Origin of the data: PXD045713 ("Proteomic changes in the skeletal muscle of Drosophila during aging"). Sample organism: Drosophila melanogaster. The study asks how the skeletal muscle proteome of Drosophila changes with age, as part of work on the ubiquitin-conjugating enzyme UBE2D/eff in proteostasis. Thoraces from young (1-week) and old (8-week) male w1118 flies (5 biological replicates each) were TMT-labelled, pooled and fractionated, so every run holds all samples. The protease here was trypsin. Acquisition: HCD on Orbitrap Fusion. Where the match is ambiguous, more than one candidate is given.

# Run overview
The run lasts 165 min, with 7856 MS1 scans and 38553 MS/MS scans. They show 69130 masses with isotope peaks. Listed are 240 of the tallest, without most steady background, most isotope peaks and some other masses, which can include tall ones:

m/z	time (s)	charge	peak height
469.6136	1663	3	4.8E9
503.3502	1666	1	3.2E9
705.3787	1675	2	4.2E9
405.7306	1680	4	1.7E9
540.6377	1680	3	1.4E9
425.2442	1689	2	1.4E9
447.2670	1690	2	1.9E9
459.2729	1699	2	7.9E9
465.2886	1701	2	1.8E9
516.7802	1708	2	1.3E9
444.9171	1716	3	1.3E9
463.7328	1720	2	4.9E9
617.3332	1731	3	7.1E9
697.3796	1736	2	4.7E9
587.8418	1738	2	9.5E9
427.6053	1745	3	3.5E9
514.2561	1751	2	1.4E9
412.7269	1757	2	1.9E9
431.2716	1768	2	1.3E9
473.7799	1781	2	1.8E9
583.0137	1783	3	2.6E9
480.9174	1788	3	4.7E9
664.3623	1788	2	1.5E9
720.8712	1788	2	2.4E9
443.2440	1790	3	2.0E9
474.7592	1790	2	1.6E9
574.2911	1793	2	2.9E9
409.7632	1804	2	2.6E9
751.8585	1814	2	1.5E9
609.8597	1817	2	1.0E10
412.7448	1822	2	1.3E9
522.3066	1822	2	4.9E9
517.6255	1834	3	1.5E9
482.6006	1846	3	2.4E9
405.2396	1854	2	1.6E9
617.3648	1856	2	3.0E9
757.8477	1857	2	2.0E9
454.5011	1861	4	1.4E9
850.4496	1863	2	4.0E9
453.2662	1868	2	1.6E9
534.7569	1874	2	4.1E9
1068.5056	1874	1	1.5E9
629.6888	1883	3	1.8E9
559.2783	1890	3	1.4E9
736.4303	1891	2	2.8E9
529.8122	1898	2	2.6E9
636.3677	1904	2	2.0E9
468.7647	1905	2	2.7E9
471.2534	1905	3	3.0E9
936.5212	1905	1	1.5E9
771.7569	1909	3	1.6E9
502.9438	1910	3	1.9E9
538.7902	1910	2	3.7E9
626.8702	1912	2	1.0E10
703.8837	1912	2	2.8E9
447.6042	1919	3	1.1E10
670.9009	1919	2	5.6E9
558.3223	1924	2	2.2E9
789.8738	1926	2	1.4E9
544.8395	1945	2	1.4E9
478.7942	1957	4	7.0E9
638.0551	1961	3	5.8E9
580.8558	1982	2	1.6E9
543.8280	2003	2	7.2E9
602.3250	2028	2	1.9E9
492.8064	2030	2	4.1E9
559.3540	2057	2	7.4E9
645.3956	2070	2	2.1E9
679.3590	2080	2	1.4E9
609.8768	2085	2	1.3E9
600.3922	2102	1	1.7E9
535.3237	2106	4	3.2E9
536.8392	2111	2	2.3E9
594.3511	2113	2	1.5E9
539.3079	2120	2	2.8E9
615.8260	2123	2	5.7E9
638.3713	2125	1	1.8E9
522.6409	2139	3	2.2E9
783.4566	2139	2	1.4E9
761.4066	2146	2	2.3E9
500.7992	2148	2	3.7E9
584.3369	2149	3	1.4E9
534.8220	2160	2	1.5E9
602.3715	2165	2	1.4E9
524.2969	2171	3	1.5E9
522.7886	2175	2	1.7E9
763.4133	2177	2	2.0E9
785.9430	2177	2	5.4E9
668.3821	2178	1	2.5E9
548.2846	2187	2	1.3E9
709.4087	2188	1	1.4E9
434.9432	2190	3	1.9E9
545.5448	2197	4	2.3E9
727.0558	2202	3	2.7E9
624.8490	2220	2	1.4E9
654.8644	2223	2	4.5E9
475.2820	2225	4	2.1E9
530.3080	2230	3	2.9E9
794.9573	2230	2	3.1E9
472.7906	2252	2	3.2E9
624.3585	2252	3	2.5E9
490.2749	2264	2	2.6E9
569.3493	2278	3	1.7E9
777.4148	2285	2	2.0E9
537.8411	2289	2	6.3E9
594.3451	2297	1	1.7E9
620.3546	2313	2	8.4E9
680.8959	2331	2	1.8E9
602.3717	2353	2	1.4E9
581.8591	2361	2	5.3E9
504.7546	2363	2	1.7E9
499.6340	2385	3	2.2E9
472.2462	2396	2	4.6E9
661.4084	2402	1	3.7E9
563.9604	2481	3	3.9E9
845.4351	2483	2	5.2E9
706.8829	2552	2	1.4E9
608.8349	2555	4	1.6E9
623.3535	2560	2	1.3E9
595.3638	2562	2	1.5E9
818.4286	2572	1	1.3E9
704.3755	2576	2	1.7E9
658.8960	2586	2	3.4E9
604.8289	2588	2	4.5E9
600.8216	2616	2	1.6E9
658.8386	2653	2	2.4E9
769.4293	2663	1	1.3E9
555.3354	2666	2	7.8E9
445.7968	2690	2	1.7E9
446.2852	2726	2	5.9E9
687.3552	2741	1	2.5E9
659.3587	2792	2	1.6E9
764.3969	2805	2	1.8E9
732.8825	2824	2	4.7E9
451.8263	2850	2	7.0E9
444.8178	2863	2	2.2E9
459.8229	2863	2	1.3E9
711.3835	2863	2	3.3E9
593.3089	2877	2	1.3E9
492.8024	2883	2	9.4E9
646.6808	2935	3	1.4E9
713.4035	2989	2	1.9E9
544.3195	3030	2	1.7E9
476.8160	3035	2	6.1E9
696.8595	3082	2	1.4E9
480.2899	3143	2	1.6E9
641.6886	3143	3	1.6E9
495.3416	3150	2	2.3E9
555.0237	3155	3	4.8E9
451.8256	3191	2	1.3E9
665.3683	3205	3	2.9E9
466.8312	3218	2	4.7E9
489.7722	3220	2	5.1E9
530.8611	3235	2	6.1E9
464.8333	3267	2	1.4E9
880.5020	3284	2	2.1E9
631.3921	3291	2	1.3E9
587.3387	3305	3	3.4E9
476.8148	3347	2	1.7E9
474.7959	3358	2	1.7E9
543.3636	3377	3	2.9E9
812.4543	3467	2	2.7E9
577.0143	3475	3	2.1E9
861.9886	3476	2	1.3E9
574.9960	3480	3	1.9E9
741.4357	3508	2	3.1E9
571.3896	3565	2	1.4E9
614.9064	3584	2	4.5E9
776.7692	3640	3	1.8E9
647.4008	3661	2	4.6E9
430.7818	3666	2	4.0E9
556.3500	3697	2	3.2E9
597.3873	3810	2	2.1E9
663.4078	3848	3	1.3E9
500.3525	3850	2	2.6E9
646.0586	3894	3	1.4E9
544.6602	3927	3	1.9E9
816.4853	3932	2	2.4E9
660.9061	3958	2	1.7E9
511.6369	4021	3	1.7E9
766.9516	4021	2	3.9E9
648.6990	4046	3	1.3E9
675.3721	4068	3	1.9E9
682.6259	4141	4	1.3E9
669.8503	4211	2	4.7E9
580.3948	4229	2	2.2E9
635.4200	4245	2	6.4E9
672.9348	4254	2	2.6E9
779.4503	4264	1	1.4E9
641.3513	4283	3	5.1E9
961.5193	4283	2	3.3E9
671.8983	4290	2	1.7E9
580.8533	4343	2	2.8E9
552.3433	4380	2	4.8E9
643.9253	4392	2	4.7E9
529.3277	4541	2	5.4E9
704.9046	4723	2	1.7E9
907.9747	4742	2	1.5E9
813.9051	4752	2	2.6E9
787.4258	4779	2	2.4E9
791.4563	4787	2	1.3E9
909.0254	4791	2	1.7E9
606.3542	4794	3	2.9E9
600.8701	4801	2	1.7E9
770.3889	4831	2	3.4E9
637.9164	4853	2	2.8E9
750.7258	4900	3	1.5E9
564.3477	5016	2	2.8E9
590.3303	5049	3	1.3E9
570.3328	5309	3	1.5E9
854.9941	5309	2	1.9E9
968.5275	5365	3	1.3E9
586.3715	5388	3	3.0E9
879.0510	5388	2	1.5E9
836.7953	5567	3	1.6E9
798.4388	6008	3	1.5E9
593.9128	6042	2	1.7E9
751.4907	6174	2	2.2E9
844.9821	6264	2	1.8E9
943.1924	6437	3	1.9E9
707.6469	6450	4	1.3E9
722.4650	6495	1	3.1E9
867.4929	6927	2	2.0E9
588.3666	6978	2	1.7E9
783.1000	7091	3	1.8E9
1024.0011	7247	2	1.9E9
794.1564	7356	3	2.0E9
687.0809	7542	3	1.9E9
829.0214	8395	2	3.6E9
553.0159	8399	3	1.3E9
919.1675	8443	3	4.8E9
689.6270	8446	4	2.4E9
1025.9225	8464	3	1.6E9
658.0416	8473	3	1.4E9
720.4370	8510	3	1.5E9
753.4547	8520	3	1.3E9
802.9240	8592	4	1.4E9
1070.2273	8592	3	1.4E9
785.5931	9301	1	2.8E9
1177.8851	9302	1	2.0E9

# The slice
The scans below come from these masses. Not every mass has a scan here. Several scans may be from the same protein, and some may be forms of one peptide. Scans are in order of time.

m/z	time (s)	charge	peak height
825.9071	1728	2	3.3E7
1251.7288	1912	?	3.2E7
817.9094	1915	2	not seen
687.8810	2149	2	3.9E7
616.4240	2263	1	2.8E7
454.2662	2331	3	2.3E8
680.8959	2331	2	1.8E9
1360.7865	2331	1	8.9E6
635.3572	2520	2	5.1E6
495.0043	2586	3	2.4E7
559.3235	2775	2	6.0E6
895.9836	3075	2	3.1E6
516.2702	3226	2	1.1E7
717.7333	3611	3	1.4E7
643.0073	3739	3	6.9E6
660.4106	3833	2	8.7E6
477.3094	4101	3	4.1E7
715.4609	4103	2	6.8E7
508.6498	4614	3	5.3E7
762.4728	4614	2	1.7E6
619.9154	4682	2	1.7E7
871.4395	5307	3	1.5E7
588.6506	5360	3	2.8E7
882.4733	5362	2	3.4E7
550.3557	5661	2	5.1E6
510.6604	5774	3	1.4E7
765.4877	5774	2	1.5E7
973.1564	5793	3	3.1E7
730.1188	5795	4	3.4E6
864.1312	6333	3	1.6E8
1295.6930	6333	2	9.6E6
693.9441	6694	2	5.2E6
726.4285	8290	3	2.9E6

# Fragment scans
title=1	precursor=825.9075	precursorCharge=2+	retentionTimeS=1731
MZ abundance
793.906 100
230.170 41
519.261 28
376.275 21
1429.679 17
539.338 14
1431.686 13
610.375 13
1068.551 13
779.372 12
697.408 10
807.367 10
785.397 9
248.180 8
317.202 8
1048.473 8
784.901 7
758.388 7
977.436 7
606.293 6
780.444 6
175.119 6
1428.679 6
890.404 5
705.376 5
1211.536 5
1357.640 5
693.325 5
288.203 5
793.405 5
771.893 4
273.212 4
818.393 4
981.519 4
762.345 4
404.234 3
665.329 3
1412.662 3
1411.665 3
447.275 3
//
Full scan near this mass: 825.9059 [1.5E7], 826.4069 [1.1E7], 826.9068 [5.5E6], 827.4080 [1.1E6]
Candidate: [TMT6plex]-SSDSSNM[Oxidation]SAYK[TMT6plex]
Estimated confidence: confident
Annotated peaks: 793.906 -> p-CH4SO++; 230.170 -> tag ion; 519.261 -> b3+; 376.275 -> y1+; 539.338 -> y2+; 610.375 -> y3+; 1068.551 -> y8-CH4SO+; 779.372 -> a6+; 697.408 -> y4+; 807.367 -> b6+; 317.202 -> b1+; 1048.473 -> b9-CH4SO+; 977.436 -> b8-CH4SO+; 606.293 -> b4+; 780.444 -> y5-CH4SO+; 890.404 -> b7-CH4SO+; 1211.536 -> b10-CH4SO+; 693.325 -> b5+; 981.519 -> y7-CH4SO+; 404.234 -> b2+; 665.329 -> a5+

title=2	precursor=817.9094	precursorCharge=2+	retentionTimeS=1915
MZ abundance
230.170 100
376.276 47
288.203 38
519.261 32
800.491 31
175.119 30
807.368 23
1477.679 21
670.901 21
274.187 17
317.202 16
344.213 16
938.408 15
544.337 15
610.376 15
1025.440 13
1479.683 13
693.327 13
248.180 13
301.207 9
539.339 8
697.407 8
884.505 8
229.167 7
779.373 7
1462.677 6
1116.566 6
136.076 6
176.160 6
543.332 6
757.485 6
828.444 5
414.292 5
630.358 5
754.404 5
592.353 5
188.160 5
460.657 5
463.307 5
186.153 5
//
Relative to scan 1, the neutral mass is about 16.00 Da lighter. Shared peaks include that scan's b1+, b3+, b5+, b6+, y1+, y2+, y3+ and y4+.
Candidate: [TMT6plex]-SSDSSNMSAYK[TMT6plex]
Estimated confidence: confident
Annotated peaks: 230.170 -> tag ion; 376.276 -> y1+; 519.261 -> b3+; 807.368 -> b6+; 317.202 -> b1+; 938.408 -> b7+; 610.376 -> y3+; 1025.440 -> b8+; 693.327 -> b5+; 539.339 -> y2+; 697.407 -> y4+; 779.373 -> a6+; 136.076 -> imm Y; 828.444 -> y5+

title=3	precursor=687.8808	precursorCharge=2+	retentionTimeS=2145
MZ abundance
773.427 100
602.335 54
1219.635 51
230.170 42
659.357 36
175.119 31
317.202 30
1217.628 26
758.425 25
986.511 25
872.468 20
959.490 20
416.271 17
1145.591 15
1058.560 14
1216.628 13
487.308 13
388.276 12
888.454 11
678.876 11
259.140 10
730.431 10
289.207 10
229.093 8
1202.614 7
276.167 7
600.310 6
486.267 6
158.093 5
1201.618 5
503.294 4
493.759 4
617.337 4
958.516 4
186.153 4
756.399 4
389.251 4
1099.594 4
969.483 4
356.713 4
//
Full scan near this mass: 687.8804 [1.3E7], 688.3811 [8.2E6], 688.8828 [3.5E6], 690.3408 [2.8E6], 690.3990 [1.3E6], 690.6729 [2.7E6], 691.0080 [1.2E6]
Candidate: [TMT6plex]-SVADGVNNITR
Estimated confidence: confident
Annotated peaks: 773.427 -> y7+; 602.335 -> b4+; 230.170 -> tag ion; 659.357 -> b5+; 175.119 -> y1+; 317.202 -> b1+; 758.425 -> b6+; 986.511 -> b8+; 872.468 -> b7+; 959.490 -> y9+; 416.271 -> b2+; 1058.560 -> y10+; 487.308 -> b3+; 388.276 -> a2+; 888.454 -> y8+; 678.876 -> p-H2O++; 259.140 -> y2-NH3+; 730.431 -> a6+; 289.207 -> a1+; 229.093 -> internal NN; 276.167 -> y2+; 600.310 -> y5-NH3+; 486.267 -> y4-NH3+; 158.093 -> y1-NH3+; 503.294 -> y4+; 617.337 -> y5+; 958.516 -> a8+; 756.399 -> y7-NH3+; 389.251 -> y3+; 1099.594 -> b9+; 969.483 -> b8-NH3+

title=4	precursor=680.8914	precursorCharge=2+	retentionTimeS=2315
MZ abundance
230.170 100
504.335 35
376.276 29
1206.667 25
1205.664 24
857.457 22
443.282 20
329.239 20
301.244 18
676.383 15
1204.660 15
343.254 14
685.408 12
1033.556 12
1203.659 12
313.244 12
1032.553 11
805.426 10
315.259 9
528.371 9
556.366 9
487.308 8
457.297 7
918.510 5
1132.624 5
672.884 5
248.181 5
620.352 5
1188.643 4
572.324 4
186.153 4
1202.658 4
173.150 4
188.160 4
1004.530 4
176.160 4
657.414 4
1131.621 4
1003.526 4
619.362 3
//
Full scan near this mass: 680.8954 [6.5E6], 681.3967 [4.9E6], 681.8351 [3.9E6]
Candidate: [TMT6plex]-VNLEGDQK[TMT6plex]
Estimated confidence: fairly confident
Annotated peaks: 230.170 -> tag ion; 504.335 -> y2+; 376.276 -> y1+; 857.457 -> b6+; 443.282 -> b2+; 329.239 -> b1+; 301.244 -> a1+; 676.383 -> y4+; 685.408 -> b4+; 1033.556 -> y7+ M+1; 1032.553 -> y7+; 805.426 -> y5+; 528.371 -> a3+; 556.366 -> b3+; 487.308 -> y2-NH3+; 918.510 -> y6+; 657.414 -> a4+; 619.362 -> y3+

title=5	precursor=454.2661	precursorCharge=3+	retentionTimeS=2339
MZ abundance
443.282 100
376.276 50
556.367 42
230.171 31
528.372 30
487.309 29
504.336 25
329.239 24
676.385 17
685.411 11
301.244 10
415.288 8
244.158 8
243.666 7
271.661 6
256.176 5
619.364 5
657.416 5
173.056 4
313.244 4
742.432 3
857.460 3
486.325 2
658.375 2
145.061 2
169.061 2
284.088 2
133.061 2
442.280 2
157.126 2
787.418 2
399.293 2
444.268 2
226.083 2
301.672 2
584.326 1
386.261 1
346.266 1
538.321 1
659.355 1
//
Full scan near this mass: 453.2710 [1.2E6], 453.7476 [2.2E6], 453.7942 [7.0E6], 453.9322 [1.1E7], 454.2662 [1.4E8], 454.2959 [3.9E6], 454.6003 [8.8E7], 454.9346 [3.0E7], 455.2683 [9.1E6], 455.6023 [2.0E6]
The same neutral mass as scan 4, in a different charge state and at about the same time. The peaks in common include that scan's b2+, b3+, b4+, b6+, y1+, y2+, y3+ and y4+.
Candidate: [TMT6plex]-VNLEGDQK[TMT6plex]
Estimated confidence: confident
Annotated peaks: 443.282 -> b2+; 376.276 -> y1+; 556.367 -> b3+; 230.171 -> tag ion; 528.372 -> a3+; 487.309 -> y2-NH3+; 504.336 -> y2+; 329.239 -> b1+; 676.385 -> y4+; 685.411 -> b4+; 301.244 -> a1+; 415.288 -> a2+; 244.158 -> y2-NH3++; 619.364 -> y3+; 657.416 -> a4+; 173.056 -> internal GD; 742.432 -> b5+; 857.460 -> b6+; 486.325 -> y2-H2O+; 658.375 -> y4-H2O+; 145.061 -> internal GD-CO; 787.418 -> y5-H2O+; 301.672 -> y3-NH3++; 659.355 -> y4-NH3+

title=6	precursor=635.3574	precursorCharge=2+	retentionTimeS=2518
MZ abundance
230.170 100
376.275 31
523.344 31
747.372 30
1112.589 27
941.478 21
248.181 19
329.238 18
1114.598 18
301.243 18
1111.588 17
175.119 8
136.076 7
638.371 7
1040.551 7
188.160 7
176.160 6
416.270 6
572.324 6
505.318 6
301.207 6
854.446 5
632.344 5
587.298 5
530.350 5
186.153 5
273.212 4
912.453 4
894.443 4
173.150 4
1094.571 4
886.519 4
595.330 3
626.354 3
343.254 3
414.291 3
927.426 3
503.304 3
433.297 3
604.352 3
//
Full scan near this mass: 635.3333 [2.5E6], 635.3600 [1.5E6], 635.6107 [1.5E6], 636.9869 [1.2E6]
Candidate: [TMT6plex]-VSSEDFK[TMT6plex]
Estimated confidence: confident
Annotated peaks: 230.170 -> tag ion; 376.275 -> y1+; 523.344 -> y2+; 747.372 -> b5+; 941.478 -> y6+; 329.238 -> b1+; 301.243 -> a1+; 638.371 -> y3+; 416.270 -> b2+; 854.446 -> y5+; 632.344 -> b4+; 894.443 -> b6+; 626.354 -> p-H2O++; 503.304 -> b3+; 604.352 -> a4+

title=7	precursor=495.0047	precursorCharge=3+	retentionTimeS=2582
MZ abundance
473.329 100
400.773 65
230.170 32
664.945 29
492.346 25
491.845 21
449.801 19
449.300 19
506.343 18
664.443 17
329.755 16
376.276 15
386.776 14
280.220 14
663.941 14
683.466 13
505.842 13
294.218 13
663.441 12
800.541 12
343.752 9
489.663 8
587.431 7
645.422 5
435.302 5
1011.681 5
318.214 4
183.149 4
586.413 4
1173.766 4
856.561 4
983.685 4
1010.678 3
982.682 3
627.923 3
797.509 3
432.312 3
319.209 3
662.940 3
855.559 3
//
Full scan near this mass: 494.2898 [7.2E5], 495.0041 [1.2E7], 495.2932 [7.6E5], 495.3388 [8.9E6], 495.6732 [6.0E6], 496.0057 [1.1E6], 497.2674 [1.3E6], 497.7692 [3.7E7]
Candidate: [TMT6plex]-K[TMT6plex]VNPLPK[TMT6plex]
Estimated confidence: confident
Annotated peaks: 473.329 -> y2+; 400.773 -> b3++; 230.170 -> tag ion; 449.801 -> b4++ M+1; 449.300 -> b4++; 376.276 -> y1+; 683.466 -> y4+; 505.842 -> b5++; 294.218 -> b1++; 800.541 -> b3+; 343.752 -> b2++; 587.431 -> b1+; 586.413 -> y3+; 983.685 -> a5+ M+1; 1010.678 -> b5+; 982.682 -> a5+; 797.509 -> y5+

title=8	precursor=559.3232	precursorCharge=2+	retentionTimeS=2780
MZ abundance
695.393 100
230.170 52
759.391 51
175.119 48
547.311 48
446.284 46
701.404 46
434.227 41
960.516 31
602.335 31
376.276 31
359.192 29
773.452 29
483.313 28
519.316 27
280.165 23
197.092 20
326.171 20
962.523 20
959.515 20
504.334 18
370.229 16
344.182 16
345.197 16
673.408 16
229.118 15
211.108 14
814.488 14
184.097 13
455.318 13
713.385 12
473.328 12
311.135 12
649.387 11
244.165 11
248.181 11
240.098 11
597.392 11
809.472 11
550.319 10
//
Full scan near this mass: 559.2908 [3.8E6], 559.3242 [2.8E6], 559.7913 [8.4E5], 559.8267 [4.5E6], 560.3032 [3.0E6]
Candidate: [TMT6plex]-DLSGVIER
Estimated confidence: confident
Annotated peaks: 230.170 -> tag ion; 175.119 -> y1+; 701.404 -> b5+; 602.335 -> b4+; 773.452 -> y7+; 345.197 -> b1+; 673.408 -> a5+; 814.488 -> b6+; 550.319 -> p-H2O++

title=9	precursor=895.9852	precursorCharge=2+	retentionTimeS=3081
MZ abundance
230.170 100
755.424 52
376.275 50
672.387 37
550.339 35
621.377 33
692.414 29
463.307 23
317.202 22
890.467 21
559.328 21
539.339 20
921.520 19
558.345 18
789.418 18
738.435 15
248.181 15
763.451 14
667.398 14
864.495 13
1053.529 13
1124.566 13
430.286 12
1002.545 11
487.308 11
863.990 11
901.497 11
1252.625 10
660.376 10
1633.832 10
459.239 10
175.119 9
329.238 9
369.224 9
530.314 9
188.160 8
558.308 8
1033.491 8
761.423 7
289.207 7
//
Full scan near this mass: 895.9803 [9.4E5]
Candidate: [TMT6plex]-SLETETYAQYK[TMT6plex]
Estimated confidence: confident
Annotated peaks: 230.170 -> tag ion; 376.275 -> y1+; 317.202 -> b1+; 890.467 -> b6+; 559.328 -> b3+; 539.339 -> y2+; 789.418 -> b5+; 738.435 -> y4+; 667.398 -> y3+; 1053.529 -> b7+; 1124.566 -> b8+; 430.286 -> b2+; 1002.545 -> y6+; 901.497 -> y5+; 1252.625 -> b9+; 660.376 -> b4+; 761.423 -> a5+; 289.207 -> a1+

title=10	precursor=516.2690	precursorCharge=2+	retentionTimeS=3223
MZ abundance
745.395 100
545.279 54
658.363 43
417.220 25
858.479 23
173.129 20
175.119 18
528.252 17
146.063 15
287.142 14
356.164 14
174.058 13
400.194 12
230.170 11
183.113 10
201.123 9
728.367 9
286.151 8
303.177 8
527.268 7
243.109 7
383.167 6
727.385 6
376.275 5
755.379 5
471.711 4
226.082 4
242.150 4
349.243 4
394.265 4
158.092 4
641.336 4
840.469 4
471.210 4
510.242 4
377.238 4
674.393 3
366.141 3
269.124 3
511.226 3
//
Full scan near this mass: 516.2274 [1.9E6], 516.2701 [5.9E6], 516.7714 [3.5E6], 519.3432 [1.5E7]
Candidate: [Acetyl]-MLSLQNQR
Estimated confidence: confident
Annotated peaks: 745.395 -> y6+; 545.279 -> y4+; 658.363 -> y5+; 417.220 -> y3+; 858.479 -> y7+; 173.129 -> internal LS-CO; 175.119 -> y1+; 528.252 -> y4-NH3+; 146.063 -> a1+; 287.142 -> b2+; 356.164 -> b3-H2O+; 174.058 -> b1+; 400.194 -> y3-NH3+; 183.113 -> internal LS-H2O; 201.123 -> internal LS; 728.367 -> y6-NH3+; 286.151 -> y2-NH3+; 303.177 -> y2+; 527.268 -> y4-H2O+; 243.109 -> internal QN; 727.385 -> y6-H2O+; 242.150 -> internal LQ; 158.092 -> y1-NH3+; 641.336 -> y5-NH3+; 840.469 -> y7-H2O+

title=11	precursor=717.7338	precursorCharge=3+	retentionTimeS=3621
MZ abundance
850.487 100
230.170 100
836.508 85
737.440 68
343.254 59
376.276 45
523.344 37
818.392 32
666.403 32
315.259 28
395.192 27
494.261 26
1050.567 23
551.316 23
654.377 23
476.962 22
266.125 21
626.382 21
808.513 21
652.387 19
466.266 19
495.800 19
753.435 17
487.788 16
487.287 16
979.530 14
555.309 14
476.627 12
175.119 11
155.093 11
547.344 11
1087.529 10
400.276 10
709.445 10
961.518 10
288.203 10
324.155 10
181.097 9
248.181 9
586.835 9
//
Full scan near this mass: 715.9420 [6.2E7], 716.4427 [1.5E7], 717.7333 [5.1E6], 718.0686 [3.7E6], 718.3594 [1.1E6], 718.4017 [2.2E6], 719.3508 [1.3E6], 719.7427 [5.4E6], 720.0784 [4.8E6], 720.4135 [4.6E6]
Candidate: [TMT6plex]-LPPEAVHQAEPTEFK[TMT6plex]
Estimated confidence: confident
Annotated peaks: 850.487 -> y5+; 230.170 -> tag ion; 836.508 -> b6+; 737.440 -> b5+; 343.254 -> b1+; 376.276 -> y1+; 523.344 -> y2+; 666.403 -> b4+; 315.259 -> a1+; 395.192 -> internal PPEA; 494.261 -> internal PPEAV; 1050.567 -> y7+; 551.316 -> b8++; 266.125 -> internal HQ; 808.513 -> a6+; 652.387 -> y3+; 753.435 -> y4+; 487.788 -> b7++ M+1; 487.287 -> b7++; 979.530 -> y6+; 709.445 -> a5+; 961.518 -> y6-H2O+; 324.155 -> internal PPE; 586.835 -> b9++

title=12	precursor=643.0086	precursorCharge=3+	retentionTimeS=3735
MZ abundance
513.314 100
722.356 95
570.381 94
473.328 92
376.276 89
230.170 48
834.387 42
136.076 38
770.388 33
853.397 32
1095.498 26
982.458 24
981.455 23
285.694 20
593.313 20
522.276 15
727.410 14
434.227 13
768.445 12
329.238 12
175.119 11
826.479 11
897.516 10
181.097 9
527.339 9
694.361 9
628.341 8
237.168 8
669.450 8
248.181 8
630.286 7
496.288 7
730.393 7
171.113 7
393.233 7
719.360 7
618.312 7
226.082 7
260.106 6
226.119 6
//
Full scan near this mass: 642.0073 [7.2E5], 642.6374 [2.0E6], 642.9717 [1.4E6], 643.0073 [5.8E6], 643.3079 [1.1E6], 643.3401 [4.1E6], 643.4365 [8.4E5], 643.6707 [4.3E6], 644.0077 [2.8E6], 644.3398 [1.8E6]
Candidate: [TMT6plex]-YEAEMQNYVPPK[TMT6plex]
Estimated confidence: confident
Annotated peaks: 722.356 -> b4+; 570.381 -> y3+; 473.328 -> y2+; 376.276 -> y1+; 230.170 -> tag ion; 136.076 -> imm Y; 853.397 -> b5+; 1095.498 -> b7+; 982.458 -> b6+ M+1; 981.455 -> b6+; 285.694 -> y3++; 593.313 -> b3+; 522.276 -> b2+; 694.361 -> y10-H2O++; 237.168 -> y2++; 669.450 -> y4+; 393.233 -> b1+; 260.106 -> internal MQ

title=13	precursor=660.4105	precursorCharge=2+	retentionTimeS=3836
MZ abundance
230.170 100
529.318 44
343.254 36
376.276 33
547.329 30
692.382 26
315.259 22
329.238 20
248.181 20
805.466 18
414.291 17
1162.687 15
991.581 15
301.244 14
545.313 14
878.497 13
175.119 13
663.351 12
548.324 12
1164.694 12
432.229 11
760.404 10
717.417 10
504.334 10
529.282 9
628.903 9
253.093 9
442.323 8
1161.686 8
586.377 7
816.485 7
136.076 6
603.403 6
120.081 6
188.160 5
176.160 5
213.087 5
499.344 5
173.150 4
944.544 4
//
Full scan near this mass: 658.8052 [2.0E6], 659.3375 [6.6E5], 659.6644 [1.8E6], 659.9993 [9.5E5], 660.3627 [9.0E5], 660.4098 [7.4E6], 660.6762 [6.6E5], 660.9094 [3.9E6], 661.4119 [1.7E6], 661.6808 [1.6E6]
Candidate: [TMT6plex]-VLGSMVQK[TMT6plex]
Estimated confidence: confident
Annotated peaks: 230.170 -> tag ion; 376.276 -> y1+; 329.238 -> b1+; 991.581 -> y7+; 301.244 -> a1+; 878.497 -> y6+; 717.417 -> b5+; 504.334 -> y2+; 442.323 -> b2+; 586.377 -> b4+; 816.485 -> b6+; 603.403 -> y3+; 499.344 -> b3+; 944.544 -> b7+

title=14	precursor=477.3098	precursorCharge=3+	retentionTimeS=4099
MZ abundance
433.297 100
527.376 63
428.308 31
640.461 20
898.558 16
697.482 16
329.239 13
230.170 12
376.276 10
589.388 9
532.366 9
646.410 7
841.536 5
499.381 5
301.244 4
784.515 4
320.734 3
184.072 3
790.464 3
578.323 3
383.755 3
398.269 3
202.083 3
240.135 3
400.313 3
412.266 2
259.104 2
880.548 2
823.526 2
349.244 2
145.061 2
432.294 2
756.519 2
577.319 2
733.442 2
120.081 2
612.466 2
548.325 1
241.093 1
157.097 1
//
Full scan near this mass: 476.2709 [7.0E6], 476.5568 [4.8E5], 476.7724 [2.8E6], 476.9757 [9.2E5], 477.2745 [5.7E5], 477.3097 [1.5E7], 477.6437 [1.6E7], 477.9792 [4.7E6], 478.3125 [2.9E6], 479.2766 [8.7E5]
Candidate: [TMT6plex]-VVVLGSGGVGK[TMT6plex]
Estimated confidence: confident
Annotated peaks: 433.297 -> y2+; 527.376 -> b3+; 428.308 -> b2+; 640.461 -> b4+; 898.558 -> b8+; 697.482 -> b5+; 329.239 -> b1+; 230.170 -> tag ion; 376.276 -> y1+; 589.388 -> y4+; 532.366 -> y3+; 646.410 -> y5+; 841.536 -> b7+; 499.381 -> a3+; 301.244 -> a1+; 784.515 -> b6+; 184.072 -> internal GSG-H2O; 790.464 -> y7+; 202.083 -> internal GSG; 400.313 -> a2+; 259.104 -> internal GSGG; 880.548 -> b8-H2O+; 823.526 -> b7-H2O+; 145.061 -> internal GS; 756.519 -> a6+; 733.442 -> y6+; 612.466 -> a4+; 157.097 -> internal GV

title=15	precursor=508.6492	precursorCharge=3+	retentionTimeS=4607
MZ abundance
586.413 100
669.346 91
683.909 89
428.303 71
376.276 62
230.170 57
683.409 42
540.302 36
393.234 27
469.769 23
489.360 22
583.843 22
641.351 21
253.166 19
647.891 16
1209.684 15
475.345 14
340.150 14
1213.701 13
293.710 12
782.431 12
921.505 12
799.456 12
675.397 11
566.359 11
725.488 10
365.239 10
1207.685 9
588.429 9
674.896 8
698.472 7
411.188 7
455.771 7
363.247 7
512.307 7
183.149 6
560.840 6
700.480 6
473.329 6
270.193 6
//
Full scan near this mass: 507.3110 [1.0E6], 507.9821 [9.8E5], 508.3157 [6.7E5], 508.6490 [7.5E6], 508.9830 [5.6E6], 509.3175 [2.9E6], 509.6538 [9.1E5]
Candidate: [TMT6plex]-YFELRPLK[TMT6plex]
Estimated confidence: confident
Annotated peaks: 586.413 -> y3+; 669.346 -> b3+; 428.303 -> y5++; 376.276 -> y1+; 230.170 -> tag ion; 540.302 -> b2+; 393.234 -> b1+; 469.769 -> b5++; 489.360 -> y2+; 641.351 -> a3+; 293.710 -> y3++; 782.431 -> b4+; 921.505 -> b5-NH3+; 566.359 -> y7++; 725.488 -> y4-NH3+; 365.239 -> a1+; 363.247 -> y4-NH3++; 512.307 -> a2+; 270.193 -> internal LR

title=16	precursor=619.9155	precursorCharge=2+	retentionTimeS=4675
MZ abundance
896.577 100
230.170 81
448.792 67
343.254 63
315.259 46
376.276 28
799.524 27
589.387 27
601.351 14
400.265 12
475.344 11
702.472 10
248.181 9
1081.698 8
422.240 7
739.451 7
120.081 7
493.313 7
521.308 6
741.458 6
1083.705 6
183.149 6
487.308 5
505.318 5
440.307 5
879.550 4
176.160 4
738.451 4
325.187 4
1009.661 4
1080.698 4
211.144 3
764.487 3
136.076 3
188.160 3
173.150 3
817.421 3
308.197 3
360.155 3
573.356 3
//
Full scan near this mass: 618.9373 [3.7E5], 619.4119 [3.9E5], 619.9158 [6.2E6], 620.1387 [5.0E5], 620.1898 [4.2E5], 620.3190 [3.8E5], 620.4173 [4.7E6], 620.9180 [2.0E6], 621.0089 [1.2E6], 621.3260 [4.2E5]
Candidate: [TMT6plex]-LPPINVK[TMT6plex]
Estimated confidence: confident
Annotated peaks: 896.577 -> y6+; 230.170 -> tag ion; 448.792 -> y6++; 343.254 -> b1+; 315.259 -> a1+; 376.276 -> y1+; 799.524 -> y5+; 589.387 -> y3+; 400.265 -> y5++; 475.344 -> y2+; 702.472 -> y4+; 422.240 -> internal PPIN; 521.308 -> internal PPINV; 183.149 -> internal PI-CO; 440.307 -> b2+; 879.550 -> y6-NH3+; 325.187 -> internal PIN; 211.144 -> internal PI; 764.487 -> b5+; 308.197 -> internal PPI

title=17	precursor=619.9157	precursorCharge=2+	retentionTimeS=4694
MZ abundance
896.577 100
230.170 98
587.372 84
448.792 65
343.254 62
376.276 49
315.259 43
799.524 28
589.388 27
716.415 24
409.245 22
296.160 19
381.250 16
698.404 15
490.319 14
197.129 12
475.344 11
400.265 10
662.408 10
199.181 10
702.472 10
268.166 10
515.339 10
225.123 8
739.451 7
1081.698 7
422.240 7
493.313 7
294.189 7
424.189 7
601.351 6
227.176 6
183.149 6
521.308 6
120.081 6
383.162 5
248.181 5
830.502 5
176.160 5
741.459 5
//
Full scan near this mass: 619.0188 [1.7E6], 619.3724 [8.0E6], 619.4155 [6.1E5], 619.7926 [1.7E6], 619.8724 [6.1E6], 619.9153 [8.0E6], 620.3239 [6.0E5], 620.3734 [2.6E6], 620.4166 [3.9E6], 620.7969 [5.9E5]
The same precursor as scan 16 and at about the same time. Shared peaks include scan 16's y1+, y2+, y3+, y4+, y5+, y5++, y6+ and y6++.
Candidate: [TMT6plex]-LPPINVK[TMT6plex]
Estimated confidence: confident
Annotated peaks: 896.577 -> y6+; 230.170 -> tag ion; 448.792 -> y6++; 343.254 -> b1+; 376.276 -> y1+; 315.259 -> a1+; 799.524 -> y5+; 589.388 -> y3+; 475.344 -> y2+; 400.265 -> y5++; 702.472 -> y4+; 422.240 -> internal PPIN; 521.308 -> internal PPINV

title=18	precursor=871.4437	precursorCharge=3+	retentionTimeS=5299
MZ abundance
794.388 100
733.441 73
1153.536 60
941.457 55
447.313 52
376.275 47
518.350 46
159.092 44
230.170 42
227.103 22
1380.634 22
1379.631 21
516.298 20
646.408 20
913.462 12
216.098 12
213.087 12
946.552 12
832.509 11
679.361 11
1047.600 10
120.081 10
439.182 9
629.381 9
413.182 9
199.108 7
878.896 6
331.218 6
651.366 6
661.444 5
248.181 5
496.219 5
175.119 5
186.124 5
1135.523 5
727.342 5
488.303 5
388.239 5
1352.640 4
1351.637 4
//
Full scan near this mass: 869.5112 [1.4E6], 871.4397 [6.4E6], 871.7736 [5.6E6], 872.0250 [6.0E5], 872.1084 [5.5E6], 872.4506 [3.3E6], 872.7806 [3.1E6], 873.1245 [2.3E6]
Candidate: [TMT6plex]-TGQYDFPDPEWTNVSQAAK[TMT6plex]
Estimated confidence: confident
Annotated peaks: 794.388 -> b5+; 733.441 -> y5+; 1153.536 -> b8+; 941.457 -> b6+; 447.313 -> y2+; 376.275 -> y1+; 518.350 -> y3+; 159.092 -> imm W; 230.170 -> tag ion; 227.103 -> internal PE; 1380.634 -> b10+ M+1; 1379.631 -> b10+; 516.298 -> b3+; 646.408 -> y4+; 913.462 -> a6+; 216.098 -> internal TN; 213.087 -> internal PD; 946.552 -> y7+; 832.509 -> y6+; 679.361 -> b4+; 1047.600 -> y8+; 120.081 -> imm F; 439.182 -> internal PDPE; 629.381 -> y4-NH3+; 413.182 -> internal PEW; 199.108 -> internal PE-CO; 331.218 -> b1+; 651.366 -> a4+; 1135.523 -> b8-H2O+; 727.342 -> internal PEWTNV; 488.303 -> a3+; 388.239 -> b2+; 1352.640 -> a10+ M+1; 1351.637 -> a10+

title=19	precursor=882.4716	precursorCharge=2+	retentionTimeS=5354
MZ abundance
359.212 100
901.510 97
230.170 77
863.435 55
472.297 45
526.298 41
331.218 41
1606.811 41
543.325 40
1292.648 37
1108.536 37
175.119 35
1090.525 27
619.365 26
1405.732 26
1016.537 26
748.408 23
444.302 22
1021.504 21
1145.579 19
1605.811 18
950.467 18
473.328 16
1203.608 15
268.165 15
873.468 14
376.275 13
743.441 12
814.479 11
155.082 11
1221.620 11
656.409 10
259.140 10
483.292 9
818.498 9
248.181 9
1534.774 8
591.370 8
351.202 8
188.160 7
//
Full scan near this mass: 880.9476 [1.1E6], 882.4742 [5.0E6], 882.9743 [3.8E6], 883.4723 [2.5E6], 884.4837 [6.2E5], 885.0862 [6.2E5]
Candidate: [TMT6plex]-EIFEDSASLPGLTR
Estimated confidence: confident
Annotated peaks: 359.212 -> b1+; 901.510 -> y9+; 230.170 -> tag ion; 863.435 -> b5+; 472.297 -> b2+; 526.298 -> y5-NH3+; 331.218 -> a1+; 543.325 -> y5+; 1292.648 -> y12+; 1108.536 -> b8+; 175.119 -> y1+; 1090.525 -> b8-H2O+; 619.365 -> b3+; 1405.732 -> y13+; 1016.537 -> y10+; 748.408 -> b4+; 444.302 -> a2+; 1021.504 -> b7+; 1145.579 -> y11+; 950.467 -> b6+; 1203.608 -> b9-H2O+; 268.165 -> internal LPG; 873.468 -> p-H2O++; 743.441 -> y7+; 814.479 -> y8+; 155.082 -> internal PG; 1221.620 -> b9+; 656.409 -> y6+; 259.140 -> y2-NH3+; 591.370 -> a3+

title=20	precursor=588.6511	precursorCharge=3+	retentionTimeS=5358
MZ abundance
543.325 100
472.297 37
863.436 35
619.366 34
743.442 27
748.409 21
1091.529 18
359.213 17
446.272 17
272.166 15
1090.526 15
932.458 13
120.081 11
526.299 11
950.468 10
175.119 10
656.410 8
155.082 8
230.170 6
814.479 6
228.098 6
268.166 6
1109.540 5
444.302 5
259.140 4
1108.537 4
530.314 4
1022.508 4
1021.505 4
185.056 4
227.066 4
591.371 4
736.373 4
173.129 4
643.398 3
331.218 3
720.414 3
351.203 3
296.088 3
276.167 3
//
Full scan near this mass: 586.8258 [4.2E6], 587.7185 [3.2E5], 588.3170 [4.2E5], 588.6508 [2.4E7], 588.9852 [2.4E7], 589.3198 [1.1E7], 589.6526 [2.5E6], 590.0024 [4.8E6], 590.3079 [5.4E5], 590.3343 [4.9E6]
Same neutral mass as scan 19, in a different charge state and at about the same time. Shared peaks include scan 19's b6+, b7+, b8+, y1+, y5+, y6+, y7+ and y8+.
Candidate: [TMT6plex]-EIFEDSASLPGLTR
Estimated confidence: confident
Annotated peaks: 543.325 -> y5+; 472.297 -> b2+; 863.436 -> b5+; 619.366 -> b3+; 743.442 -> y7+; 748.409 -> b4+; 1091.529 -> b8-H2O+ M+1; 359.213 -> b1+; 446.272 -> y4+; 272.166 -> y5++; 1090.526 -> b8-H2O+; 932.458 -> b6-H2O+; 120.081 -> imm F; 526.299 -> y5-NH3+; 950.468 -> b6+; 175.119 -> y1+; 656.410 -> y6+; 155.082 -> internal PG; 230.170 -> tag ion; 814.479 -> y8+; 268.166 -> internal LPG; 1109.540 -> b8+ M+1; 444.302 -> a2+; 259.140 -> y2-NH3+; 1108.537 -> b8+; 1022.508 -> b7+ M+1; 1021.505 -> b7+; 591.371 -> a3+; 331.218 -> a1+; 720.414 -> a4+; 276.167 -> y2+

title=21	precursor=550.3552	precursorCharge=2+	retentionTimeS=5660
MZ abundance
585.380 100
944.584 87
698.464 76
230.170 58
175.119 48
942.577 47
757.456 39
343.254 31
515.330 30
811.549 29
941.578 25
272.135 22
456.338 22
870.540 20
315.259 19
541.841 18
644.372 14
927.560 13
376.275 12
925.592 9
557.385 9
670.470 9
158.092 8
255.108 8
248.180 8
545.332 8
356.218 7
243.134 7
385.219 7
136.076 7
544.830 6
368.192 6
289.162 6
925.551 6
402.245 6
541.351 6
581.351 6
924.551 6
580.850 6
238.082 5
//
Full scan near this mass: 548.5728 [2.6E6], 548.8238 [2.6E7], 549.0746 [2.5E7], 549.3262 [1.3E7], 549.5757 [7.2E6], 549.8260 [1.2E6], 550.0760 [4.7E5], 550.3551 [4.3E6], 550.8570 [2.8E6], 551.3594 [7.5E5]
Candidate: [TMT6plex]-LLEILNR
Estimated confidence: tentative
Other candidates: [TMT6plex]-LLELLNR (tentative)
Annotated peaks under the best match: 585.380 -> b3+; 698.464 -> b4+; 230.170 -> tag ion; 175.119 -> y1+; 757.456 -> y6+; 343.254 -> b1+; 515.330 -> y4+; 811.549 -> b5+; 272.135 -> y2-NH3+; 456.338 -> b2+; 315.259 -> a1+; 541.841 -> p-NH3++; 644.372 -> y5+; 925.592 -> b6+; 557.385 -> a3+; 670.470 -> a4+; 158.092 -> y1-NH3+; 356.218 -> internal LEI; 243.134 -> internal LE; 385.219 -> y3-NH3+; 289.162 -> y2+; 402.245 -> y3+; 541.351 -> p-H2O++

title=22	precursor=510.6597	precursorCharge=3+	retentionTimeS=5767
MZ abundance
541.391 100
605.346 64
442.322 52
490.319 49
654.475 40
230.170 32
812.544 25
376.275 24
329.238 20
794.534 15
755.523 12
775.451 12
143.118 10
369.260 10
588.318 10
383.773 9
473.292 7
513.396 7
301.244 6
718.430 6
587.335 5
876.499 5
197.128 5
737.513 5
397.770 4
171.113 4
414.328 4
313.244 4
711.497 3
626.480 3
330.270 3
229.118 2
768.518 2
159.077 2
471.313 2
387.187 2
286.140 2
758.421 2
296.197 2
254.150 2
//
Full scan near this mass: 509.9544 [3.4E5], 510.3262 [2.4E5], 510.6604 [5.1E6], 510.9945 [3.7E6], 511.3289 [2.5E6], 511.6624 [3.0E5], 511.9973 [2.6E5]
Candidate: [TMT6plex]-VIVLTGLDNK[TMT6plex]
Estimated confidence: confident
Annotated peaks: 541.391 -> b3+; 605.346 -> y3+; 442.322 -> b2+; 490.319 -> y2+; 654.475 -> b4+; 230.170 -> tag ion; 812.544 -> b6+; 376.275 -> y1+; 329.238 -> b1+; 794.534 -> b6-H2O+; 755.523 -> b5+; 775.451 -> y5+; 143.118 -> internal GL-CO; 588.318 -> y3-NH3+; 473.292 -> y2-NH3+; 513.396 -> a3+; 301.244 -> a1+; 718.430 -> y4+; 587.335 -> y3-H2O+; 876.499 -> y6+; 737.513 -> b5-H2O+; 171.113 -> internal GL; 414.328 -> a2+; 626.480 -> a4+; 229.118 -> internal LD; 159.077 -> internal TG; 387.187 -> internal TGLD; 286.140 -> internal GLD; 758.421 -> y5-NH3+

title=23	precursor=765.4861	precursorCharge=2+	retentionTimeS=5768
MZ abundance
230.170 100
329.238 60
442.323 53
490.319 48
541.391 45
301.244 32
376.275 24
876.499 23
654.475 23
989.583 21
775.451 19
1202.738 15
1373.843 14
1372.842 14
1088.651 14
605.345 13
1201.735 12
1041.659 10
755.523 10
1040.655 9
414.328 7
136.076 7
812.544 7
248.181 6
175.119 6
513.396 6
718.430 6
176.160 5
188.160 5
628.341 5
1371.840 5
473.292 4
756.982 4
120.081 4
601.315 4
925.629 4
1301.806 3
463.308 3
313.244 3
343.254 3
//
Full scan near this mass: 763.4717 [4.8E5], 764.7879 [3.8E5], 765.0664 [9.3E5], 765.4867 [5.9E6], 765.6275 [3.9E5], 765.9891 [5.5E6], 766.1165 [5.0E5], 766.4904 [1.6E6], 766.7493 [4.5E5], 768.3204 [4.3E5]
The same neutral mass as scan 22, in a different charge state and at about the same time. Shared peaks include scan 22's b5+, b6+, y1+, y2+, y3+, y4+, y5+ and y6+.
Candidate: [TMT6plex]-VIVLTGLDNK[TMT6plex]
Estimated confidence: confident
Annotated peaks: 230.170 -> tag ion; 329.238 -> b1+; 442.323 -> b2+; 490.319 -> y2+; 541.391 -> b3+; 301.244 -> a1+; 376.275 -> y1+; 876.499 -> y6+; 654.475 -> b4+; 989.583 -> y7+; 775.451 -> y5+; 1202.738 -> y9+ M+1; 1088.651 -> y8+; 605.345 -> y3+; 1201.735 -> y9+; 1041.659 -> b8+ M+1; 755.523 -> b5+; 1040.655 -> b8+; 414.328 -> a2+; 812.544 -> b6+; 513.396 -> a3+; 718.430 -> y4+; 473.292 -> y2-NH3+; 925.629 -> b7+

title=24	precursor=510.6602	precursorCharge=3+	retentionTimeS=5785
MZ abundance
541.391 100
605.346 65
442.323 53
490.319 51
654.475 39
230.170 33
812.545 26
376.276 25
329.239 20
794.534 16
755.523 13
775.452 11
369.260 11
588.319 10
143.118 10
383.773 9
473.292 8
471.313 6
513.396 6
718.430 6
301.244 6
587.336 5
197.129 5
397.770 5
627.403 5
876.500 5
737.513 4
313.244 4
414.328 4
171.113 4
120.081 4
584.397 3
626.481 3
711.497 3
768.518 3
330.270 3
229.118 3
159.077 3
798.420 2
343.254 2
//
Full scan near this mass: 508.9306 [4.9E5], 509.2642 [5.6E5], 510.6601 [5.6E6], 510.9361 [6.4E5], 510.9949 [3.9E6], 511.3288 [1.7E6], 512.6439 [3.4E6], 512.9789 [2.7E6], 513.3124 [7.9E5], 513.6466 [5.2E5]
The same neutral mass as scan 23, in a different charge state and at about the same time. Shared peaks include that scan's b5+, b6+, y1+, y2+, y3+, y4+, y5+ and y6+.
Candidate: [TMT6plex]-VIVLTGLDNK[TMT6plex]
Estimated confidence: confident
Annotated peaks: 541.391 -> b3+; 605.346 -> y3+; 442.323 -> b2+; 490.319 -> y2+; 654.475 -> b4+; 230.170 -> tag ion; 812.545 -> b6+; 376.276 -> y1+; 329.239 -> b1+; 794.534 -> b6-H2O+; 755.523 -> b5+; 775.452 -> y5+; 588.319 -> y3-NH3+; 143.118 -> internal GL-CO; 473.292 -> y2-NH3+; 513.396 -> a3+; 718.430 -> y4+; 301.244 -> a1+; 587.336 -> y3-H2O+; 876.500 -> y6+; 737.513 -> b5-H2O+; 414.328 -> a2+; 171.113 -> internal GL; 626.481 -> a4+; 229.118 -> internal LD; 159.077 -> internal TG

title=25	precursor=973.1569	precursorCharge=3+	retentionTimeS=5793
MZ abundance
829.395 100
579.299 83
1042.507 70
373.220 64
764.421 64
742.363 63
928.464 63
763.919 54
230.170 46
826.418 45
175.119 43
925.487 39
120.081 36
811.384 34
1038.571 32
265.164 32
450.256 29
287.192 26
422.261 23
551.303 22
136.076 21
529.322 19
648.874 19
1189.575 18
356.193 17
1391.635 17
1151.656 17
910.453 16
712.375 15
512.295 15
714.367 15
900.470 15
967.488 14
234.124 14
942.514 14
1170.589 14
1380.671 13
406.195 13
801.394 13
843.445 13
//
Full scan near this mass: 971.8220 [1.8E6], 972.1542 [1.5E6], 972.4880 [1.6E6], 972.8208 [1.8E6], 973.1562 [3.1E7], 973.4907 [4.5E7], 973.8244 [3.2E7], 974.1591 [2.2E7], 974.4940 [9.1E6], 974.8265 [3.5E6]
Candidate: [TMT6plex]-GYEYSVNFSDTEQLLVNAERPTR
Estimated confidence: confident
Annotated peaks: 829.395 -> b5+; 579.299 -> b3+; 1042.507 -> b7+; 373.220 -> y3+; 764.421 -> y13++ M+1; 742.363 -> b4+; 928.464 -> b6+; 763.919 -> y13++; 230.170 -> tag ion; 826.418 -> y7-NH3+; 175.119 -> y1+; 925.487 -> y8-NH3+; 120.081 -> imm F; 811.384 -> b5-H2O+; 1038.571 -> y9-NH3+; 265.164 -> y4++; 450.256 -> b2+; 287.192 -> b1+; 422.261 -> a2+; 551.303 -> a3+; 136.076 -> imm Y; 529.322 -> y4+; 648.874 -> y11++; 1189.575 -> b8+; 356.193 -> y3-NH3+; 1391.635 -> b10+; 1151.656 -> y10-NH3+; 910.453 -> b6-H2O+; 712.375 -> y6-NH3+; 512.295 -> y4-NH3+; 714.367 -> a4+; 900.470 -> a6+; 967.488 -> p-NH3+++; 942.514 -> y8+; 801.394 -> a5+; 843.445 -> y7+

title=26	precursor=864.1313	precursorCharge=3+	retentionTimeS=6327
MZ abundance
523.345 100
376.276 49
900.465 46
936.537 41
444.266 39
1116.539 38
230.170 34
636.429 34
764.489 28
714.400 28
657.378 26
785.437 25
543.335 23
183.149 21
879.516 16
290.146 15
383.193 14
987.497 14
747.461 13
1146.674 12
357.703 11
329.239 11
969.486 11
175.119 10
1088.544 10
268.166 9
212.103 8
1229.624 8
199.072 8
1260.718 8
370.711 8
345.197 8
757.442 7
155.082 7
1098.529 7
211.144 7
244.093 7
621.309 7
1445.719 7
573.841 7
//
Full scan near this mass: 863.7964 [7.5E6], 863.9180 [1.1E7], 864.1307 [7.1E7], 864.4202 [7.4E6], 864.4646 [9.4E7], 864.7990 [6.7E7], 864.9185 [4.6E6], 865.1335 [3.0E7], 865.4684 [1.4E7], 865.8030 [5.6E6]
Candidate: [TMT6plex]-VDVNGADSELTGGPLGDQIFK[TMT6plex]
Estimated confidence: confident
Annotated peaks: 523.345 -> y2+; 376.276 -> y1+; 900.465 -> b7+; 936.537 -> y6+; 444.266 -> b2+; 1116.539 -> b9+; 230.170 -> tag ion; 636.429 -> y3+; 764.489 -> y4+; 714.400 -> b5+; 657.378 -> b4+; 785.437 -> b6+; 543.335 -> b3+; 183.149 -> internal PL-CO; 879.516 -> y5+; 383.193 -> internal PLGD; 987.497 -> b8+; 747.461 -> y4-NH3+; 1146.674 -> y8+; 329.239 -> b1+; 969.486 -> b8-H2O+; 1088.544 -> a9+; 268.166 -> internal GPL; 212.103 -> internal GGP; 1229.624 -> b10+; 1260.718 -> y10+; 757.442 -> a6+; 155.082 -> internal GP; 1098.529 -> b9-H2O+; 211.144 -> internal PL; 244.093 -> internal DQ; 573.841 -> y8++

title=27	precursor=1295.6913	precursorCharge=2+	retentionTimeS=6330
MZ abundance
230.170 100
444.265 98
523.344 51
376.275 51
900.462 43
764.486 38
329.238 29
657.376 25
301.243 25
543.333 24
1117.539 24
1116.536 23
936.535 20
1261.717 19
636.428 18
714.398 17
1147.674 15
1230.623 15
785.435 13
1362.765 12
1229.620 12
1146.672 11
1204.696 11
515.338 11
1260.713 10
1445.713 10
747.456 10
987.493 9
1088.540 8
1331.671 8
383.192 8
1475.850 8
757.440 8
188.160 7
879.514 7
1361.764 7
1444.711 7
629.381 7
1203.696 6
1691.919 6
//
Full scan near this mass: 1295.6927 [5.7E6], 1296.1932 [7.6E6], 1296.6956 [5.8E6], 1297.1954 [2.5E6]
The same neutral mass as scan 26, in a different charge state and at about the same time. Recurring here: that scan's y1+, y2+, y3+, y4+, y5+, y6+, y8+ and y10+.
Candidate: [TMT6plex]-VDVNGADSELTGGPLGDQIFK[TMT6plex]
Estimated confidence: confident
Annotated peaks: 230.170 -> tag ion; 444.265 -> b2+; 523.344 -> y2+; 376.275 -> y1+; 900.462 -> b7+; 764.486 -> y4+; 329.238 -> b1+; 657.376 -> b4+; 301.243 -> a1+; 543.333 -> b3+; 1117.539 -> b9+ M+1; 1116.536 -> b9+; 936.535 -> y6+; 636.428 -> y3+; 714.398 -> b5+; 1147.674 -> y8+ M+1; 1230.623 -> b10+ M+1; 785.435 -> b6+; 1229.620 -> b10+; 1146.672 -> y8+; 515.338 -> a3+; 1260.713 -> y10+; 1445.713 -> b13+ M+1; 747.456 -> y4-NH3+; 987.493 -> b8+; 1088.540 -> a9+; 383.192 -> internal PLGD; 757.440 -> a6+; 879.514 -> y5+; 1361.764 -> y11+; 1444.711 -> b13+; 629.381 -> a4+; 1203.696 -> y9+

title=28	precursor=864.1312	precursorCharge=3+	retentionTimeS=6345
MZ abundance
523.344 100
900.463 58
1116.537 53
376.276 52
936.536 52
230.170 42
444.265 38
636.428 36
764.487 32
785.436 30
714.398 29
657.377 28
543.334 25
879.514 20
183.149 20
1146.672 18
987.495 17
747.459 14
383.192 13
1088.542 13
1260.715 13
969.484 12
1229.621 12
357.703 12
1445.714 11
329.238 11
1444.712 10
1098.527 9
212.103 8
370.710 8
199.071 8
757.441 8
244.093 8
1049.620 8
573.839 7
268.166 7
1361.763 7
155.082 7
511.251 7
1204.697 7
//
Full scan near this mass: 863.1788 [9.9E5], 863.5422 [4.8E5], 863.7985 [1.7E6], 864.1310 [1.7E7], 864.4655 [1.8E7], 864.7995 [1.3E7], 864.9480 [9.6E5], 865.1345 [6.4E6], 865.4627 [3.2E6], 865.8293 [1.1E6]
The same precursor as scan 26 and at about the same time. Recurring here: that scan's y2+, y3+, y4+, y5+, y6+, y8+, y8++ and y10+.
Candidate: [TMT6plex]-VDVNGADSELTGGPLGDQIFK[TMT6plex]
Estimated confidence: confident
Annotated peaks: 523.344 -> y2+; 900.463 -> b7+; 1116.537 -> b9+; 376.276 -> y1+; 936.536 -> y6+; 230.170 -> tag ion; 444.265 -> b2+; 636.428 -> y3+; 764.487 -> y4+; 785.436 -> b6+; 714.398 -> b5+; 657.377 -> b4+; 543.334 -> b3+; 879.514 -> y5+; 1146.672 -> y8+; 987.495 -> b8+; 747.459 -> y4-NH3+; 383.192 -> internal PLGD; 1088.542 -> a9+; 1260.715 -> y10+; 969.484 -> b8-H2O+; 1229.621 -> b10+; 1445.714 -> b13+ M+1; 329.238 -> b1+; 1444.712 -> b13+; 1098.527 -> b9-H2O+; 212.103 -> internal GGP; 757.441 -> a6+; 244.093 -> internal DQ; 1049.620 -> y7+; 573.839 -> y8++; 268.166 -> internal GPL; 1361.763 -> y11+; 155.082 -> internal GP; 511.251 -> internal PLGDQ

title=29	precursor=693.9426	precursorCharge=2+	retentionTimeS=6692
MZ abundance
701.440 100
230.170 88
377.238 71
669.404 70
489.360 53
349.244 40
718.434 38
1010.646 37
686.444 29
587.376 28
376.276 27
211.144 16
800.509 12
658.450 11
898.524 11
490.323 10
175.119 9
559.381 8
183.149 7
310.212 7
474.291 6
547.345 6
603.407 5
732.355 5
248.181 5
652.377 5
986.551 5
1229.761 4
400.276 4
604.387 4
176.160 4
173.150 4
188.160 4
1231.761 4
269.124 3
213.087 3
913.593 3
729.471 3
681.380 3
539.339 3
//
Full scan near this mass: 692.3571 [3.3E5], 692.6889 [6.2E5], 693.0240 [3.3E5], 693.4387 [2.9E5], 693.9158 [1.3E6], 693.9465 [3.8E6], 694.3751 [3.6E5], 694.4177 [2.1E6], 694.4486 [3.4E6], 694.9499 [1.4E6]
Candidate: [TMT6plex]-FPLVPDIK[TMT6plex]
Estimated confidence: confident
Annotated peaks: 701.440 -> y4+; 230.170 -> tag ion; 377.238 -> b1+; 489.360 -> y2+; 349.244 -> a1+; 1010.646 -> y7+; 686.444 -> b4+; 587.376 -> b3+; 376.276 -> y1+; 211.144 -> internal PL; 800.509 -> y5+; 658.450 -> a4+; 898.524 -> b6+; 559.381 -> a3+; 183.149 -> internal PL-CO; 310.212 -> internal PLV; 474.291 -> b2+; 604.387 -> y3+; 213.087 -> internal PD; 913.593 -> y6+

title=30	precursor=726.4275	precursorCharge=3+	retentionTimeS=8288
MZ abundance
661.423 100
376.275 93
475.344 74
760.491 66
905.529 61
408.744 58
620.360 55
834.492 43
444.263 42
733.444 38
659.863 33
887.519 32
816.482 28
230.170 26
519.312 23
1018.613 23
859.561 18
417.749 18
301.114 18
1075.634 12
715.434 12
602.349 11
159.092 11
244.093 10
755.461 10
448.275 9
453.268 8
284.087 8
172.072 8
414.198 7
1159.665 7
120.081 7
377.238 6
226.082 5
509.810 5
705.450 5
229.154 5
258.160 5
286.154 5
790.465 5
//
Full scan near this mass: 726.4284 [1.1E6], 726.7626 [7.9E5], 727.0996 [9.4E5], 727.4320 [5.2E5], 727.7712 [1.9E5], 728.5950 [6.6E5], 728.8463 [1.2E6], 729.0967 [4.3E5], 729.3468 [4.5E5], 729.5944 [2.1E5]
Candidate: [TMT6plex]-FAATITAIGNEVVWVK[TMT6plex]
Estimated confidence: confident
Annotated peaks: 661.423 -> y3+; 376.275 -> y1+; 475.344 -> y2+; 760.491 -> y4+; 905.529 -> b7+; 620.360 -> b4+; 834.492 -> b6+; 733.444 -> b5+; 887.519 -> b7-H2O+; 816.482 -> b6-H2O+; 230.170 -> tag ion; 519.312 -> b3+; 1018.613 -> b8+; 859.561 -> y5+; 301.114 -> internal GNE; 1075.634 -> b9+; 715.434 -> b5-H2O+; 602.349 -> b4-H2O+; 159.092 -> imm W; 244.093 -> internal NE; 448.275 -> b2+; 172.072 -> internal GN; 414.198 -> internal IGNE; 1159.665 -> y8+; 120.081 -> imm F; 377.238 -> b1+; 226.082 -> internal NE-H2O; 705.450 -> a5+; 258.160 -> internal VW-CO; 286.154 -> internal VW

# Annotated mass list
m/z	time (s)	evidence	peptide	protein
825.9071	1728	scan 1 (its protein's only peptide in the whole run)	[TMT6plex]-SSDSSNM[Oxidation]SAYK[TMT6plex]	Cytochrome c oxidase subunit 6B1 (C1C592) (rests on one peptide)
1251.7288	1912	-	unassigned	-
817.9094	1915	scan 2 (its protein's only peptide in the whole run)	[TMT6plex]-SSDSSNMSAYK[TMT6plex]	Cytochrome c oxidase subunit 6B1 (C1C592) (rests on one peptide)
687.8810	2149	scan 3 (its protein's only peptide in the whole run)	[TMT6plex]-SVADGVNNITR	Ca-alpha1D (rests on one peptide)
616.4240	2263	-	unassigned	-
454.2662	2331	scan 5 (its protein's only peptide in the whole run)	[TMT6plex]-VNLEGDQK[TMT6plex]	10 kDa heat shock protein, mitochondrial (Q9VU35) (rests on one peptide)
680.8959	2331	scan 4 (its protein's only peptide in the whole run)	[TMT6plex]-VNLEGDQK[TMT6plex]	10 kDa heat shock protein, mitochondrial (Q9VU35) (rests on one peptide)
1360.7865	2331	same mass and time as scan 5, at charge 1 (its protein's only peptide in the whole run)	[TMT6plex]-VNLEGDQK[TMT6plex]	10 kDa heat shock protein, mitochondrial (Q9VU35) (rests on one peptide)
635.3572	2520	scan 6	[TMT6plex]-VSSEDFK[TMT6plex]	FI21218p1 (T2GGE1)
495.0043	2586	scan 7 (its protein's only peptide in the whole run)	[TMT6plex]-K[TMT6plex]VNPLPK[TMT6plex]	Cyp313a1 (rests on one peptide)
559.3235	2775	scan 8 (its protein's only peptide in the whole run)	[TMT6plex]-DLSGVIER	LD10772p (Q9VNI5) (rests on one peptide)
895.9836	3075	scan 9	[TMT6plex]-SLETETYAQYK[TMT6plex]	FI21218p1 (T2GGE1)
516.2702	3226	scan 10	[Acetyl]-MLSLQNQR	MAPk-Ak2
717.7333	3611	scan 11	[TMT6plex]-LPPEAVHQAEPTEFK[TMT6plex]	RE36966p (Q9VUQ7)
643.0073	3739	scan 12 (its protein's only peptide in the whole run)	[TMT6plex]-YEAEMQNYVPPK[TMT6plex]	Dsp1 (rests on one peptide)
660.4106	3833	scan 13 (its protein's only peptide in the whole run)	[TMT6plex]-VLGSMVQK[TMT6plex]	Neos (rests on one peptide)
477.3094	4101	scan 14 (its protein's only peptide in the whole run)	[TMT6plex]-VVVLGSGGVGK[TMT6plex]	Rap2l (rests on one peptide)
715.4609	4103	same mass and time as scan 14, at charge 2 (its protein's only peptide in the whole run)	[TMT6plex]-VVVLGSGGVGK[TMT6plex]	Rap2l (rests on one peptide)
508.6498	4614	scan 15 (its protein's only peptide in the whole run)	[TMT6plex]-YFELRPLK[TMT6plex]	TrpRS (rests on one peptide)
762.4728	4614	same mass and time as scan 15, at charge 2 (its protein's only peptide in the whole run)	[TMT6plex]-YFELRPLK[TMT6plex]	TrpRS (rests on one peptide)
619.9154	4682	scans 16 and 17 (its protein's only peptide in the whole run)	[TMT6plex]-LPPINVK[TMT6plex]	LP11186p (Q8IPG2) (rests on one peptide)
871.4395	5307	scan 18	[TMT6plex]-TGQYDFPDPEWTNVSQAAK[TMT6plex]	MAPk-Ak2
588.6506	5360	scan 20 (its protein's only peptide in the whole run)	[TMT6plex]-EIFEDSASLPGLTR	Spn27A (rests on one peptide)
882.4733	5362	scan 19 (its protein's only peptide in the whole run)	[TMT6plex]-EIFEDSASLPGLTR	Spn27A (rests on one peptide)
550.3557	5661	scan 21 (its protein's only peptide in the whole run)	[TMT6plex]-LLEILNR (I or L uncertain)	DUF2428 domain-containing protein (Q9VB48) (rests on one peptide)
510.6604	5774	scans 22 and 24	[TMT6plex]-VIVLTGLDNK[TMT6plex]	RE36966p (Q9VUQ7)
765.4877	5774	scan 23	[TMT6plex]-VIVLTGLDNK[TMT6plex]	RE36966p (Q9VUQ7)
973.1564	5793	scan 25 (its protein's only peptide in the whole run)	[TMT6plex]-GYEYSVNFSDTEQLLVNAERPTR	GM15464p (C7LAA5) (rests on one peptide)
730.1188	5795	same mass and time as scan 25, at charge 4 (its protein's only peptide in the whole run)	[TMT6plex]-GYEYSVNFSDTEQLLVNAERPTR	GM15464p (C7LAA5) (rests on one peptide)
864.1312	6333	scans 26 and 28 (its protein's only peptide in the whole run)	[TMT6plex]-VDVNGADSELTGGPLGDQIFK[TMT6plex]	CAH1 (rests on one peptide)
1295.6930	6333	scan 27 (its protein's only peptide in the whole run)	[TMT6plex]-VDVNGADSELTGGPLGDQIFK[TMT6plex]	CAH1 (rests on one peptide)
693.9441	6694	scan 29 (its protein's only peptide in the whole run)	[TMT6plex]-FPLVPDIK[TMT6plex]	RE46702p (Q9VTY0) (rests on one peptide)
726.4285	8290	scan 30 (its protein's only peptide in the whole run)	[TMT6plex]-FAATITAIGNEVVWVK[TMT6plex]	RE74901p (Q8MS11) (rests on one peptide)

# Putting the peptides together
- Scans 6 and 9: 2 peptides of FI21218p1 (CG6424-RA, T2GGE1). These scans cover residues 151-157 and 775-785 of its 804 residues.
- Scans 10 and 18: 2 peptides of MAP kinase-activated protein kinase 2 (MAPk-Ak2, P49071). These scans cover residues 1-8 and 237-255 of its 359 residues.
- Scans 11, 22, 23 and 24: 2 peptides of RE36966p (Dmel\CG7739, Q9VUQ7). These scans cover residues 171-185 and 426-435 of its 596 residues.